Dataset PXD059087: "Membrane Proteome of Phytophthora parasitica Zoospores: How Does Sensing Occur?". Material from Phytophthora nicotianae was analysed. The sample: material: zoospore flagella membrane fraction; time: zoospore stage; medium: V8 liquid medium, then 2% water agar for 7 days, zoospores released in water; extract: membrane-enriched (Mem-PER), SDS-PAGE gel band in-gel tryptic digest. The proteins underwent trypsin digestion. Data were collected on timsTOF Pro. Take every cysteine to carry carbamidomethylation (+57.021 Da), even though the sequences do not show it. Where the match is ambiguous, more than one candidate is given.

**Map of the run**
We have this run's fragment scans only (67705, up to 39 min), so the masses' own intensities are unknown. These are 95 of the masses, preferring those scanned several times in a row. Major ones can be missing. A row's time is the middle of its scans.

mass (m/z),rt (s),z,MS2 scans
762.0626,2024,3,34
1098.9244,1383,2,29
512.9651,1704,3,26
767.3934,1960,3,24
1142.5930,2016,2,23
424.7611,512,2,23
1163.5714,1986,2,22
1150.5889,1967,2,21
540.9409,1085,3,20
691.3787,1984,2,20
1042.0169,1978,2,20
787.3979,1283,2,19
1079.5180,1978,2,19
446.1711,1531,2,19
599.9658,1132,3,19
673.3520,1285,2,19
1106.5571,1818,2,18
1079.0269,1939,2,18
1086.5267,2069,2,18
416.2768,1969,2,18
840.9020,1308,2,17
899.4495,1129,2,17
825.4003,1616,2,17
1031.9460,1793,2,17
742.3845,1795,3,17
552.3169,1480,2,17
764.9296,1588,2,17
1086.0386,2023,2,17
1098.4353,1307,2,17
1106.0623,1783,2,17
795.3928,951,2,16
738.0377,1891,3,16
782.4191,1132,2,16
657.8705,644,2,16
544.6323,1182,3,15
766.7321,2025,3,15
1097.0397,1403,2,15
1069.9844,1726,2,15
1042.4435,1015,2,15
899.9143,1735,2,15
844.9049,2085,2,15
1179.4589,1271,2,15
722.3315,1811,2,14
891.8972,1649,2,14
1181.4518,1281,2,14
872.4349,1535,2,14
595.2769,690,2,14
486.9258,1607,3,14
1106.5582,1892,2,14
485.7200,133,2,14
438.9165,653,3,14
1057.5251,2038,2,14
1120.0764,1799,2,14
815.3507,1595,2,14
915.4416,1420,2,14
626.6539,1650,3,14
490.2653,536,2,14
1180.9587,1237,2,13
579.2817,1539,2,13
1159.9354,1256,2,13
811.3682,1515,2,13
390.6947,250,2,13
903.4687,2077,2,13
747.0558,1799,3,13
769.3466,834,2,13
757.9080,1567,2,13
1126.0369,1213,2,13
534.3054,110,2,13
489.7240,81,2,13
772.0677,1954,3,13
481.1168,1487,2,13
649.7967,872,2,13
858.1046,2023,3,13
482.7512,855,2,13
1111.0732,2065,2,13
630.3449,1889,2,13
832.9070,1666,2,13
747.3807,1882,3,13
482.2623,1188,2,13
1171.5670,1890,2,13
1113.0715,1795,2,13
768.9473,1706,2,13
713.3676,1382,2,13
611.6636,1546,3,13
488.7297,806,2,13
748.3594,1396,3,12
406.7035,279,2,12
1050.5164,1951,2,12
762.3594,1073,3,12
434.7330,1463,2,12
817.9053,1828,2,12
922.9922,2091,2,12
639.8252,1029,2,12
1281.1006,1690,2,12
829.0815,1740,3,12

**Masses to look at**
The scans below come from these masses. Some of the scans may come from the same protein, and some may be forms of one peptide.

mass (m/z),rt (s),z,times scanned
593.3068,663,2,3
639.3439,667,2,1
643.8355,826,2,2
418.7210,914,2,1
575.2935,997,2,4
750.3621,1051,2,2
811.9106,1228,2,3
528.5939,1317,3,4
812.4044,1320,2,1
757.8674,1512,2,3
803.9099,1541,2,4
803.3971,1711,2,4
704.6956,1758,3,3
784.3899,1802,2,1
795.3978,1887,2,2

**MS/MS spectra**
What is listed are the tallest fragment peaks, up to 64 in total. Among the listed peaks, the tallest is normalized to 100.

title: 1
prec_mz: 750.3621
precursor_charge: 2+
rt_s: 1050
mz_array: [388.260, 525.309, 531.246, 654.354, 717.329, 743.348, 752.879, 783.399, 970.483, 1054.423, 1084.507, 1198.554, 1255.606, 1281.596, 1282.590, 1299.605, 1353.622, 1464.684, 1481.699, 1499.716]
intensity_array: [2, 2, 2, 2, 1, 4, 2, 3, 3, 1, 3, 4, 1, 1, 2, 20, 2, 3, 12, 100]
Plausible peptides: {"SLTNDWEEHAAVK": 0.99}
Labelled peaks:
388.26	y4
525.31	y5
654.35	y6
783.40	y7
1084.51	y9
1198.55	y10
1299.61	y11
531.25	b5
717.33	b6
1353.62	b12
1281.60	y11-H2O
1282.59	y11-NH3
1499.72	parent

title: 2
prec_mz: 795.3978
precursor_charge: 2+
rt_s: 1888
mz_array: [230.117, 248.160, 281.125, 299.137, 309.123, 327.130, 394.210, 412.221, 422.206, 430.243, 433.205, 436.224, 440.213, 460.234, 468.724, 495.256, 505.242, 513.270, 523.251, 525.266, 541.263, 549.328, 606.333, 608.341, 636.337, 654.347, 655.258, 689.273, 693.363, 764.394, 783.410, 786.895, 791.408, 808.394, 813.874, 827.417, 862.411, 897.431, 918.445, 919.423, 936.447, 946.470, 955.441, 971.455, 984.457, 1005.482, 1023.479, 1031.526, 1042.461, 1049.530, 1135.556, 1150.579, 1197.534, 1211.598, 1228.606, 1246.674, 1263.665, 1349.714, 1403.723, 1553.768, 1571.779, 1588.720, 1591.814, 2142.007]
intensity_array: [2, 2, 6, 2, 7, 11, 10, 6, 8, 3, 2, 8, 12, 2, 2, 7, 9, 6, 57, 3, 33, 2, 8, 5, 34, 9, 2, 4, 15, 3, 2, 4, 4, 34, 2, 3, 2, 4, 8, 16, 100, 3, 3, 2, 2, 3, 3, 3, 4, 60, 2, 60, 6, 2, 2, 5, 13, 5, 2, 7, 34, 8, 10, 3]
Plausible peptides: {"AN[-17.0265]GTLTIQDSGIGMTK": 0.75}
Labelled peaks:
248.16	y2
436.22	y4
606.33	y6
693.36	y7
808.39	y8
936.45	y9
468.72	y9++
1049.53	y10
525.27	y10++
1150.58	y11
1263.67	y12
327.13	b4
440.21	b5
541.26	b6
654.35	b7
897.43	b9
984.46	b10
1211.60	b13
918.45	y9-H2O
919.42	y9-NH3
1031.53	y10-H2O
1403.72	y14-H2O
309.12	b4-H2O
422.21	b5-H2O
523.25	b6-H2O
636.34	b7-H2O
764.39	b8-H2O
1023.48	b11-H2O
299.14	a4
412.22	a5
513.27	a6
786.90	parent-NH3++

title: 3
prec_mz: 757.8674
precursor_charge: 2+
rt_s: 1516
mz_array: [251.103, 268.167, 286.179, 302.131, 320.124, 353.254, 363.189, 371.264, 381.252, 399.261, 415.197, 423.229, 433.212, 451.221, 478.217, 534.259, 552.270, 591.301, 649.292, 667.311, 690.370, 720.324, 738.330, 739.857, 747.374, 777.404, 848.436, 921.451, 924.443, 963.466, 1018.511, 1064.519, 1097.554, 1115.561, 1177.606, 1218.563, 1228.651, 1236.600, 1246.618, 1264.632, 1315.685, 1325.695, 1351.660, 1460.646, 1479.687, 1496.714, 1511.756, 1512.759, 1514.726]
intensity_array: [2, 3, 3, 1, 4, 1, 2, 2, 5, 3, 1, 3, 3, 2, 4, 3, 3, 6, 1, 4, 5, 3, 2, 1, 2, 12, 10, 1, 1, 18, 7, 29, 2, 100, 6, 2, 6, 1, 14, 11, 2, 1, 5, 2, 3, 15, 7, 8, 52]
Plausible peptides: {"YSSLTDASVLDTDK": 0.99}
Labelled peaks:
363.19	y3
478.22	y4
591.30	y5
690.37	y6
777.40	y7
848.44	y8
963.47	y9
1064.52	y10
1177.61	y11
1264.63	y12
1351.66	y13
251.10	b2
451.22	b4
552.27	b5
738.33	b7
924.44	b9
1246.62	y12-H2O
320.12	b3-H2O
433.21	b4-H2O
534.26	b5-H2O
649.29	b6-H2O
720.32	b7-H2O
423.23	a4
1514.73	parent
Looks chimeric with: VVSIPPSGNVQNFR/2 at m/z 757.41, with b3 286.18, b4 399.26, y9 1018.51, y10 1115.56, y11 1228.65, y12 1315.69

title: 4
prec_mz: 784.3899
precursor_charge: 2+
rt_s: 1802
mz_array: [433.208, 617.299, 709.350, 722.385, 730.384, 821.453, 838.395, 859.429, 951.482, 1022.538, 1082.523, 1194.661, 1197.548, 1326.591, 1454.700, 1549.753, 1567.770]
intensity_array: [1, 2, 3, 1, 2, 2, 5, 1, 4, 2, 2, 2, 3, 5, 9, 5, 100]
Plausible peptides: {"LKEDMLEYLEER": 0.99}
Labelled peaks:
433.21	y3
709.35	y5
838.40	y6
951.48	y7
1082.52	y8
1197.55	y9
1326.59	y10
1454.70	y11
617.30	b5
730.38	b6
859.43	b7
1567.77	parent

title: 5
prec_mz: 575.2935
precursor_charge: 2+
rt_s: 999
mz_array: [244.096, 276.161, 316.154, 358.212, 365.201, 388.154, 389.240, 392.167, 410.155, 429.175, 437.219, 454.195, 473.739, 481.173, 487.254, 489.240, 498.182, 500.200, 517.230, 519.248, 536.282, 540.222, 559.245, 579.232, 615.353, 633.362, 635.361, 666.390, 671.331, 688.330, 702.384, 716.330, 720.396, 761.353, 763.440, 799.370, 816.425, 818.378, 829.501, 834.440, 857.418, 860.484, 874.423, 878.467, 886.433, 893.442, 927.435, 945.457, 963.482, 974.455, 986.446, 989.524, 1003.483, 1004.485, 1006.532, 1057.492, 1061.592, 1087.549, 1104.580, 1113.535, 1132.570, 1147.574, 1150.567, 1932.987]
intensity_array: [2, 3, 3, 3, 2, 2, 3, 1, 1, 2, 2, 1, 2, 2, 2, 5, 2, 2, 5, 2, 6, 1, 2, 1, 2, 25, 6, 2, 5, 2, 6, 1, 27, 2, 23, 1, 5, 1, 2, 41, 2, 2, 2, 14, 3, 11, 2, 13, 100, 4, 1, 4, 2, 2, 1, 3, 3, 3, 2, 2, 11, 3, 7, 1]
Plausible peptides: {"SVENSPFIEK": 0.99}
Labelled peaks:
389.24	y3
633.36	y5
720.40	y6
834.44	y7
963.48	y8
316.15	b3
517.23	b5
761.35	b7
874.42	b8
1003.48	b9
615.35	y5-H2O
702.38	y6-H2O
816.43	y7-H2O
945.46	y8-H2O
500.20	b5-NH3
857.42	b8-NH3
986.45	b9-NH3
244.10	int EN
358.21	int PFI
487.25	int PFIE
1004.49	b9 isotope

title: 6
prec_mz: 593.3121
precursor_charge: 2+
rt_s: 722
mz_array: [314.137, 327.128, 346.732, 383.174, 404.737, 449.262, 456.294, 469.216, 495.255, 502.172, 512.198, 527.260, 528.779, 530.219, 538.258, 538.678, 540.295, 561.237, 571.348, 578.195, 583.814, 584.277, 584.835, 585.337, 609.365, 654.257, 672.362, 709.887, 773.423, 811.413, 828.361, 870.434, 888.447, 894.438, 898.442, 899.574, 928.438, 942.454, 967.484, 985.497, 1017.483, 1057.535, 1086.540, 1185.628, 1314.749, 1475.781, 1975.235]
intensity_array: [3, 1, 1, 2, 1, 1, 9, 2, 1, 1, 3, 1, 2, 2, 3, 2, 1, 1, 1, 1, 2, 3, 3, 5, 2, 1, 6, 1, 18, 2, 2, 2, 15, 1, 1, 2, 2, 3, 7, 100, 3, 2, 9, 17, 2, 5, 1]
Plausible peptides: {"VTPDTSEPIAR": 0.99}
Labelled peaks:
456.29	y4
585.34	y5
672.36	y6
773.42	y7
888.45	y8
985.50	y9
1086.54	y10
870.43	y8-H2O
967.48	y9-H2O
314.14	int TPD

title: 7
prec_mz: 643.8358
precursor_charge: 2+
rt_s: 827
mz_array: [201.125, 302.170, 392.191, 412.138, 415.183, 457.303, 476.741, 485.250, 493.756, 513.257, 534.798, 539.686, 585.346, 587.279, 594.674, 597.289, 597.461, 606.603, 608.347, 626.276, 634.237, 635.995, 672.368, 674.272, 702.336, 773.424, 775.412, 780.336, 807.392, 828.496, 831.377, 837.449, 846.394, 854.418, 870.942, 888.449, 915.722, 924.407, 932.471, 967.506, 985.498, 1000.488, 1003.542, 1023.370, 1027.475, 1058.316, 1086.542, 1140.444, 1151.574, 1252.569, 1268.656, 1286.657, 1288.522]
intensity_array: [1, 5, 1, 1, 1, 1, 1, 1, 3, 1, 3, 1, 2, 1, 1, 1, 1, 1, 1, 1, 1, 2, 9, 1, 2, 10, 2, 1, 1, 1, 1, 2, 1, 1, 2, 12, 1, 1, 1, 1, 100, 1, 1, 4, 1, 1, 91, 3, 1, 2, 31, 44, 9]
Compared with scan 6, this peptide measures about 101.05 Da heavier. The peaks in common include that scan's y5, y6, y7, y8, y9 and y10.
Plausible peptides: {"TVTPDTSEPIAR": 0.99}
Labelled peaks:
585.35	y5
672.37	y6
773.42	y7
888.45	y8
985.50	y9
1086.54	y10
201.13	b2
302.17	b3
702.34	b7
831.38	b8
967.51	y9-H2O
597.29	b6-H2O
415.18	int TPDT

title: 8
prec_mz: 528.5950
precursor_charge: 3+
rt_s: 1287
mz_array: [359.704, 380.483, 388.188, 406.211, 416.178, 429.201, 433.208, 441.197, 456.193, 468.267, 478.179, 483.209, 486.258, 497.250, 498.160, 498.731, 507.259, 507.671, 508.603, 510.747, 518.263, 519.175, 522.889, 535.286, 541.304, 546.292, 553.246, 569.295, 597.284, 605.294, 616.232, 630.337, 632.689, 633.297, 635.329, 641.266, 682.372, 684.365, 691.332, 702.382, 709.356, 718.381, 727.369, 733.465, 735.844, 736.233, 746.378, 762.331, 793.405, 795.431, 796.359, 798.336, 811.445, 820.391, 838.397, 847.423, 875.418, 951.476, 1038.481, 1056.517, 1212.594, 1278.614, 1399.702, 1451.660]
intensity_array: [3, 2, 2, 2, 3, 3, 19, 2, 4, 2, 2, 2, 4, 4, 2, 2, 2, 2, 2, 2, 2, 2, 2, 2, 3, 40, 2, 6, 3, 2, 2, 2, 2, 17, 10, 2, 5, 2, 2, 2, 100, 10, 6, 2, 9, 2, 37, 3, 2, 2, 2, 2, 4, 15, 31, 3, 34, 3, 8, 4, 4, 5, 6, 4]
Against scan 4, the neutral mass is about 16.00 Da heavier. The peaks in common include scan 4's y3, y5, y6 and y7. Moved by the same mass: that scan's b5 to 633.30, b6 to 746.38, b7 to 875.42.
Plausible peptides: {"LKEDM[+15.9949]LEYLEER": 0.99}
Labelled peaks:
433.21	y3
546.29	y4
709.36	y5
838.40	y6
951.48	y7
735.84	y11++
486.26	b4
633.30	b5
746.38	b6
875.42	b7
1038.48	b8
416.18	y3-NH3
691.33	y5-H2O
820.39	y6-H2O
569.30	b5-CH4SO
429.20	b7-H2O++
510.75	b8-H2O++
605.29	a5
718.38	a6
847.42	a7
507.26	parent-CH4SO+++

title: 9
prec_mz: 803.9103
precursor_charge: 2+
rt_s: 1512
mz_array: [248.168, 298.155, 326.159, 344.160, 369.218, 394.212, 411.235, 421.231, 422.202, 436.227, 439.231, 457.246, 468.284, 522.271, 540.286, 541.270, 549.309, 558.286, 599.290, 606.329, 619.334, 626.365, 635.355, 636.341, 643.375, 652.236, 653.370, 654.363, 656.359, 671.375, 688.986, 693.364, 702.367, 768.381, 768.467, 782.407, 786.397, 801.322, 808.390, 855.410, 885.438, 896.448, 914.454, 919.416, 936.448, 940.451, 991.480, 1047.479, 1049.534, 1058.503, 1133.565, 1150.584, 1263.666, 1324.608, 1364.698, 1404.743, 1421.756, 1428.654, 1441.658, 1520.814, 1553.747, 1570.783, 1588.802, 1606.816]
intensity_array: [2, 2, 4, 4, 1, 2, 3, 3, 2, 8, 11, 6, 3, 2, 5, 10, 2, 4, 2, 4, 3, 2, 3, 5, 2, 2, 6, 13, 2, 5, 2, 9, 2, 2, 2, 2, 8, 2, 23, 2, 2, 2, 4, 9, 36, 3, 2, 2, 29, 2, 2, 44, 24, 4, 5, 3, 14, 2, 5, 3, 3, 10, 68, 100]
Plausible peptides: {"ANGTLTIQDSGIGMTK": 0.99}
Labelled peaks:
436.23	y4
549.31	y5
606.33	y6
693.36	y7
808.39	y8
936.45	y9
1049.53	y10
1150.58	y11
1263.67	y12
1364.70	y13
1421.76	y14
768.38	y15++
344.16	b4
457.25	b5
558.29	b6
671.38	b7
914.45	b9
1058.50	b11
919.42	y9-NH3
1133.57	y11-NH3
702.37	y14-H2O++
439.23	b5-H2O
540.29	b6-H2O
541.27	b6-NH3
653.37	b7-H2O
782.41	b8-NH3
896.45	b9-H2O
1606.82	parent

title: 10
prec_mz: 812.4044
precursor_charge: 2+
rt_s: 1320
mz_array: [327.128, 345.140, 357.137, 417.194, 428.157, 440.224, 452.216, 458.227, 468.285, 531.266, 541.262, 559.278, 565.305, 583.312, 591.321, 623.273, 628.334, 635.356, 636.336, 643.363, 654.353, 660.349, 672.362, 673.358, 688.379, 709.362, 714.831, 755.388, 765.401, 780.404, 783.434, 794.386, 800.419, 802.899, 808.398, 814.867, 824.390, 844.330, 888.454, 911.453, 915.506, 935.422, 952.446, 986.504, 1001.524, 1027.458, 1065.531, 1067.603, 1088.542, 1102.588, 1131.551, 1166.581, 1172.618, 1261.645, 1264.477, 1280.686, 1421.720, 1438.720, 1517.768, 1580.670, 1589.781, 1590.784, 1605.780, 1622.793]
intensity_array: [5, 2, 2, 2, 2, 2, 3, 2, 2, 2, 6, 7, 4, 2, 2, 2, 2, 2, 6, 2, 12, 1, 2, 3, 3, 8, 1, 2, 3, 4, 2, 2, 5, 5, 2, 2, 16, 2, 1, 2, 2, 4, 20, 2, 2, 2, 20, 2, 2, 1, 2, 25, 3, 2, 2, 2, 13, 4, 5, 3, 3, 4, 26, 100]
Plausible peptides: {"AN[+0.9840]GTLTIQDSGIGM[+15.9949]TK": 0.75}
Labelled peaks:
452.22	y4
565.31	y5
709.36	y7
824.39	y8
952.45	y9
1065.53	y10
1166.58	y11
345.14	b4
458.23	b5
559.28	b6
672.36	b7
800.42	b8
888.45	y9-CH4SO
935.42	y9-NH3
1102.59	y11-CH4SO
1261.65	y12-H2O
327.13	b4-H2O
541.26	b6-H2O
654.35	b7-H2O
780.40	parent-CH4SO++

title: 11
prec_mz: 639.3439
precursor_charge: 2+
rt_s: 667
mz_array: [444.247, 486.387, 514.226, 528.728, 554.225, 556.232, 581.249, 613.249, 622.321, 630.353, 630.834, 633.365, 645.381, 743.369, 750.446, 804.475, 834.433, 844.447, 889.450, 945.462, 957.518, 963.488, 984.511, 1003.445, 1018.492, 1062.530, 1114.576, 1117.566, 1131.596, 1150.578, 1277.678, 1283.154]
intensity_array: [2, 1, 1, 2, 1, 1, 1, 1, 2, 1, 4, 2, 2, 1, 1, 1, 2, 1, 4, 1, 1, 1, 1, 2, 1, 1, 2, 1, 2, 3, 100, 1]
Against scan 5, the neutral mass is about 128.10 Da heavier. Recurring here: scan 5's y5, y7 and y8. Shifted by that mass: that scan's b3 to 444.25 (b4 here), b7 to 889.45 (b8 here), b9 to 1131.60 (b10 here).
Plausible peptides: {"KSVENSPFIEK": 0.90}
Labelled peaks:
633.37	y5
834.43	y7
963.49	y8
1062.53	y9
444.25	b4
889.45	b8
1131.60	b10
945.46	y8-H2O
984.51	b9-H2O
630.83	parent-NH3++
1277.68	parent

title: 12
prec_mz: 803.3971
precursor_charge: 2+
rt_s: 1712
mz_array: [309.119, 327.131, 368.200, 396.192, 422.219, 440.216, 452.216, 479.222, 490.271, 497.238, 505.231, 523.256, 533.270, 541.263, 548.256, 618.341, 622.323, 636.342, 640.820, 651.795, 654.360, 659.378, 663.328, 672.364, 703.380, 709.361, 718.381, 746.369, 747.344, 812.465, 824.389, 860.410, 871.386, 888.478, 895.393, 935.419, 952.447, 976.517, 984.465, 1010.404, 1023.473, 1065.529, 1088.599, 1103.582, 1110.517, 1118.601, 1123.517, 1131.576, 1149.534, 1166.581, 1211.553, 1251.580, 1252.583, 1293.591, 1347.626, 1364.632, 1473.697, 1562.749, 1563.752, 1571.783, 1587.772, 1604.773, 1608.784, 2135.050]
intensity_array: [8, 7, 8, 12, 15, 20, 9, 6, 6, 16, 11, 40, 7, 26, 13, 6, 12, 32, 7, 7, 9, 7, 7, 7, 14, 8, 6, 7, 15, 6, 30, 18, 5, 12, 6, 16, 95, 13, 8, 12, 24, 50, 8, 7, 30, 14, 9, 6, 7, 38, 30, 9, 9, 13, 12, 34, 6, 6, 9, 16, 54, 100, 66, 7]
Plausible peptides: {"AN[-17.0265]GTLTIQDSGIGM[+15.9949]TK": 0.70}
Labelled peaks:
452.22	y4
622.32	y6
709.36	y7
824.39	y8
952.45	y9
1065.53	y10
533.27	y10++
1166.58	y11
327.13	b4
440.22	b5
541.26	b6
984.47	b10
935.42	y9-NH3
1149.53	y11-NH3
309.12	b4-H2O
523.26	b6-H2O
636.34	b7-H2O
1023.47	b11-H2O

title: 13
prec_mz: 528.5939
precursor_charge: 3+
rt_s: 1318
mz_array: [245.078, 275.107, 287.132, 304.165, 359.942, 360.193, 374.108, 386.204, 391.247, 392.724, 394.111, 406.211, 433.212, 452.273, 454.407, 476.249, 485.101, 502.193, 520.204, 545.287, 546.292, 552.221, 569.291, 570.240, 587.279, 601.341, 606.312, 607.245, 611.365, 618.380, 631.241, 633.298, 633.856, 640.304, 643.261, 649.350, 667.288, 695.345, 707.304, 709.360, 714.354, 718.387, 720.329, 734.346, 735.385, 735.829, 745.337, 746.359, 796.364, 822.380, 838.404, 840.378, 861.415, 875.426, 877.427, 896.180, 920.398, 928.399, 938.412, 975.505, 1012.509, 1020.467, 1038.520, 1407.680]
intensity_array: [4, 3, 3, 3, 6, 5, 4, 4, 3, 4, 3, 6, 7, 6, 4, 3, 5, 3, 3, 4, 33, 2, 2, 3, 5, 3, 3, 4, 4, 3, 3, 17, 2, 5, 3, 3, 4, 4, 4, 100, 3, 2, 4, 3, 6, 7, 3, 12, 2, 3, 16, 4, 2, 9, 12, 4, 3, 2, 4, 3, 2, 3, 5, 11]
The same precursor as scan 8. Recurring here: that scan's b5, b7, y3, y4, y5 and y6.
Plausible peptides: {"LKEDM[+15.9949]LEYLEER": 0.99}
Labelled peaks:
304.17	y2
433.21	y3
546.29	y4
709.36	y5
838.40	y6
476.25	y7++
633.30	b5
875.43	b7
245.08	int ED

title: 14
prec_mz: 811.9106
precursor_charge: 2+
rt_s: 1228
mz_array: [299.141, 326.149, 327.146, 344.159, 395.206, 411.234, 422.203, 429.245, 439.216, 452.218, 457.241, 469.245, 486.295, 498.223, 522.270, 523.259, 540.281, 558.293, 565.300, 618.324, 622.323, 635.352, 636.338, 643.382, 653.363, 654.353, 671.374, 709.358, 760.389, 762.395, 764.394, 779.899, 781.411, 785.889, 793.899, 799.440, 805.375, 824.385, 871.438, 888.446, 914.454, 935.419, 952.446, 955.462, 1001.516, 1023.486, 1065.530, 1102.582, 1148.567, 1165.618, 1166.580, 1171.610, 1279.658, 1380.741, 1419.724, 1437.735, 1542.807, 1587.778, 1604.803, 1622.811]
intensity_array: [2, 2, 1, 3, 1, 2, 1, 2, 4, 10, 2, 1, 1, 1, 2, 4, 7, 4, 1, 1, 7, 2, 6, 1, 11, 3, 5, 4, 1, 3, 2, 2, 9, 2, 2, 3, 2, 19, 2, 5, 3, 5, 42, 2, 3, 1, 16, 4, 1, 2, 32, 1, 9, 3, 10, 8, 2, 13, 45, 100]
Against scan 9, the neutral mass is about 16.00 Da heavier. Shared peaks include scan 9's b4, b5, b6, b7 and b9. Shifted by that mass: that scan's y4 to 452.22, y5 to 565.30, y6 to 622.32, y7 to 709.36, y8 to 824.39.
Plausible peptides: {"ANGTLTIQDSGIGM[+15.9949]TK": 0.99}
Labelled peaks:
452.22	y4
565.30	y5
622.32	y6
709.36	y7
824.39	y8
952.45	y9
1065.53	y10
1166.58	y11
1279.66	y12
1437.74	y14
344.16	b4
457.24	b5
558.29	b6
671.37	b7
799.44	b8
914.45	b9
1171.61	b12
760.39	y8-CH4SO
888.45	y9-CH4SO
935.42	y9-NH3
1102.58	y11-CH4SO
1148.57	y11-H2O
1419.72	y14-H2O
326.15	b4-H2O
540.28	b6-H2O
653.36	b7-H2O
654.35	b7-NH3
781.41	b8-H2O
429.25	a5
643.38	a7
1622.81	parent

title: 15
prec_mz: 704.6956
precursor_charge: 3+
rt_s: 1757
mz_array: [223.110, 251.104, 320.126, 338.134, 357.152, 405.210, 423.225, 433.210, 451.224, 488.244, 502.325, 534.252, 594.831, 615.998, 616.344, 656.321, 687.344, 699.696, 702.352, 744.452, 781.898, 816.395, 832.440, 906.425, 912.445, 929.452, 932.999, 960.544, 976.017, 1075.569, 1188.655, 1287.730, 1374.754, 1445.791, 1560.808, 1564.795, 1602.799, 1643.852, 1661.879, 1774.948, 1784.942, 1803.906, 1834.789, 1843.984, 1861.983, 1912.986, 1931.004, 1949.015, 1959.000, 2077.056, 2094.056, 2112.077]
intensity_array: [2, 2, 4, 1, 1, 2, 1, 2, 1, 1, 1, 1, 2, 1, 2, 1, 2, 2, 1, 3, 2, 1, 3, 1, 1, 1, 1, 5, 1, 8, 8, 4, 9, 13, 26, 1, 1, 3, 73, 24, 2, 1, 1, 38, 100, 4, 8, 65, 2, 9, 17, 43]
Relative to scan 3, this peptide measures about 597.34 Da heavier. Shared peaks include that scan's b2 and b4. Moved by the same mass: scan 3's y3 to 960.54 (y8 here), y4 to 1075.57 (y9 here), y5 to 1188.66 (y10 here), y6 to 1287.73 (y11 here), y7 to 1374.75 (y12 here).
Plausible peptides: {"YSSLTDASVLDTDKNLEIK": 0.99}
Labelled peaks:
502.33	y4
960.54	y8
1075.57	y9
1188.66	y10
594.83	y10++
1287.73	y11
1374.75	y12
1445.79	y13
1560.81	y14
1661.88	y15
1774.95	y16
1861.98	y17
1949.02	y18
251.10	b2
338.13	b3
451.22	b4
1643.85	y15-H2O
1843.98	y17-H2O
1931.00	y18-H2O
320.13	b3-H2O
433.21	b4-H2O
534.25	b5-H2O
906.43	b9-H2O
223.11	a2
423.23	a4
2112.08	parent

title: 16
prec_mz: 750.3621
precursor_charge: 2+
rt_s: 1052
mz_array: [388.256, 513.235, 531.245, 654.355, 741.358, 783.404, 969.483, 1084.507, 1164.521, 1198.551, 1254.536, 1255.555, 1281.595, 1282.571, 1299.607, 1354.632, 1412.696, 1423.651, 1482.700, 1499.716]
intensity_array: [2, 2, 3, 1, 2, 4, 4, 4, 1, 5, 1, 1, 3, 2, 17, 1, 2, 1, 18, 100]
The same precursor as scan 1 and at about the same time. Shared peaks include scan 1's b5, y4, y6, y7, y9, y10 and y11.
Plausible peptides: {"SLTNDWEEHAAVK": 0.99}
Labelled peaks:
388.26	y4
654.36	y6
783.40	y7
969.48	y8
1084.51	y9
1198.55	y10
1299.61	y11
1412.70	y12
531.25	b5
1254.54	b11
1281.60	y11-H2O
1282.57	y11-NH3
513.24	b5-H2O
741.36	parent-H2O++
1499.72	parent

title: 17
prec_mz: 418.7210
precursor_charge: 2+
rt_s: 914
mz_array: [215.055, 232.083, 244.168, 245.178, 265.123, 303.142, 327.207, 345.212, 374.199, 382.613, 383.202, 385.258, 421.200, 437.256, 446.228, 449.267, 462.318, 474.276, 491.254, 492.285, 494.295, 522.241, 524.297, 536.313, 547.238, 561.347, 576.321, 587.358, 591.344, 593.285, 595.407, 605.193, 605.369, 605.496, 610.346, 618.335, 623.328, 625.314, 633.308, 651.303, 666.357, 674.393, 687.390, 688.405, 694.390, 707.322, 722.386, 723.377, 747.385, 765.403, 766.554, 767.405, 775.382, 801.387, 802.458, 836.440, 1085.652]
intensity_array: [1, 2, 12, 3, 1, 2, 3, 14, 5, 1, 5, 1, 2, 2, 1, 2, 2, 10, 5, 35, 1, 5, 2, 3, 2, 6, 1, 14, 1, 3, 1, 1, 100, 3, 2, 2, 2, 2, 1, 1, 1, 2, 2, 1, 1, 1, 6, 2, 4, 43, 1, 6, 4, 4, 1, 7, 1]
Plausible peptides: {"ACLFTPK": 0.99}
Labelled peaks:
244.17	y2
345.21	y3
492.29	y4
605.37	y5
765.40	y6
383.20	y6++
593.29	b5
327.21	y3-H2O
474.28	y4-H2O
587.36	y5-H2O
747.39	y6-H2O
374.20	y6-H2O++
836.44	parent
522.24	int CLFT

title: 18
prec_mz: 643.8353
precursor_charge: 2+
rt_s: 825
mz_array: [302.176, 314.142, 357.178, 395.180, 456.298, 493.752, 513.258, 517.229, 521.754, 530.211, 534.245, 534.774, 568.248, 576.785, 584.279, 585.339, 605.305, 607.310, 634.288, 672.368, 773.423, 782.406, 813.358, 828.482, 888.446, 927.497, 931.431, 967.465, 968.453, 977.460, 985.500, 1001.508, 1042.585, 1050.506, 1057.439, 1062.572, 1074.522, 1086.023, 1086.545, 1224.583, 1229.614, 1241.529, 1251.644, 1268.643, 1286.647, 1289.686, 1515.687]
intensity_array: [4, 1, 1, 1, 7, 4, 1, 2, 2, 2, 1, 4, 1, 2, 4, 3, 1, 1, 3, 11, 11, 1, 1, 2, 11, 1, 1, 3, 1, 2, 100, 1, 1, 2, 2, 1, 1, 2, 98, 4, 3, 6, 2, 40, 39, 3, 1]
The same precursor as scan 7 and at about the same time. Shared peaks include scan 7's b3, y5, y6, y7, y8, y9 and y10.
Plausible peptides: {"TVTPDTSEPIAR": 0.99}
Labelled peaks:
456.30	y4
585.34	y5
672.37	y6
773.42	y7
888.45	y8
985.50	y9
1086.55	y10
302.18	b3
968.45	y9-NH3
534.77	y10-H2O++
813.36	b8-H2O
530.21	int PDTSE

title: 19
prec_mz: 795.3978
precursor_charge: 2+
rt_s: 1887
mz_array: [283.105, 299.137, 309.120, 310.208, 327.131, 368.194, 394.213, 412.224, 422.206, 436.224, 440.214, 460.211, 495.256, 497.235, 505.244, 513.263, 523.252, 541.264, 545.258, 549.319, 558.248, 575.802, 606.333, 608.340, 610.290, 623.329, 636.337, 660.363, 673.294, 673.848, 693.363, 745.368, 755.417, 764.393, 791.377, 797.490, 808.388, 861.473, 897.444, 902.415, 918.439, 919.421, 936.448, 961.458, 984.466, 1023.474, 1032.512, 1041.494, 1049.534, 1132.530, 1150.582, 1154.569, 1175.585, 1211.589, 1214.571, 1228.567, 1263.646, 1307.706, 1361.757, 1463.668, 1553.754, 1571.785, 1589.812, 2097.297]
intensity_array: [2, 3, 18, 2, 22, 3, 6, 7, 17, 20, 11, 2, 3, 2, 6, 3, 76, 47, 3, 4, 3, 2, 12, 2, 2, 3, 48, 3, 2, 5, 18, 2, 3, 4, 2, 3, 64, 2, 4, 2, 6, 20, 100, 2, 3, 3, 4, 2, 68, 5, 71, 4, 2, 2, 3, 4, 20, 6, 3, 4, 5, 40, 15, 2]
Compared with scan 9, the neutral mass is about 17.03 Da lighter. Recurring here: scan 9's y4, y6, y7, y8, y9, y10 and y11. Shifted by that mass: scan 9's b4 to 327.13, b5 to 440.21, b6 to 541.26, b9 to 897.44, b11 to 1041.49.
Plausible peptides: {"AN[-17.0265]GTLTIQDSGIGMTK": 0.70}
Labelled peaks:
436.22	y4
606.33	y6
693.36	y7
808.39	y8
936.45	y9
1049.53	y10
1150.58	y11
575.80	y11++
327.13	b4
440.21	b5
541.26	b6
897.44	b9
984.47	b10
1041.49	b11
1154.57	b12
1211.59	b13
918.44	y9-H2O
919.42	y9-NH3
460.21	y9-NH3++
1032.51	y10-NH3
623.33	y12-H2O++
673.85	y13-H2O++
309.12	b4-H2O
422.21	b5-H2O
523.25	b6-H2O
636.34	b7-H2O
764.39	b8-H2O
1023.47	b11-H2O
299.14	a4
412.22	a5

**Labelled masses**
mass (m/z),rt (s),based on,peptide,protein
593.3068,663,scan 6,VTPDTSEPIAR,Heat shock protein 90-2 (W2JPU5)
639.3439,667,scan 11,KSVENSPFIEK,Heat shock protein 90-2 (W2JPU5)
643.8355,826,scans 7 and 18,TVTPDTSEPIAR,Heat shock protein 90-2 (W2JPU5)
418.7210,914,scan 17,ACLFTPK,Heat shock protein 90-2 (W2JPU5)
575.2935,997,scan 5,SVENSPFIEK,Heat shock protein 90-2 (W2JPU5)
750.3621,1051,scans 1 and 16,SLTNDWEEHAAVK,Heat shock protein 90-2 (W2JPU5)
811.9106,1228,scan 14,ANGTLTIQDSGIGM[+15.9949]TK,Heat shock protein 90-2 (W2JPU5)
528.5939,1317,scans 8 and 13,LKEDM[+15.9949]LEYLEER,Heat shock protein 90-2 (W2JPU5)
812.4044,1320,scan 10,AN[+0.9840]GTLTIQDSGIGM[+15.9949]TK (uncertain),"Heat shock protein 90-2 (W2JPU5), if the peptide is right"
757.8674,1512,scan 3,YSSLTDASVLDTDK,Heat shock protein 90-2 (W2JPU5)
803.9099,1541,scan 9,ANGTLTIQDSGIGMTK,Heat shock protein 90-2 (W2JPU5)
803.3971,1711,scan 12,AN[-17.0265]GTLTIQDSGIGM[+15.9949]TK (uncertain),"Heat shock protein 90-2 (W2JPU5), if the peptide is right"
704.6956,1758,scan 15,YSSLTDASVLDTDKNLEIK,Heat shock protein 90-2 (W2JPU5)
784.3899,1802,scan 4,LKEDMLEYLEER,Heat shock protein 90-2 (W2JPU5)
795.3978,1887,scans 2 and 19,AN[-17.0265]GTLTIQDSGIGMTK (uncertain),"Heat shock protein 90-2 (W2JPU5), if the peptide is right"

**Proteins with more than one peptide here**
- Scans 1, 3, 4, 5, 6, 7, 8, 9, 11, 13, 14, 15, 16, 17 and 18: 10 peptides of Heat shock protein 90-2 (L915_02025, W2JPU5). These scans cover residues 50-68, 74-89, 160-171, 179-190, 290-302, 314-320 and 477-487 of its 706 residues. Scans 2, 10, 12 and 19 may belong here too.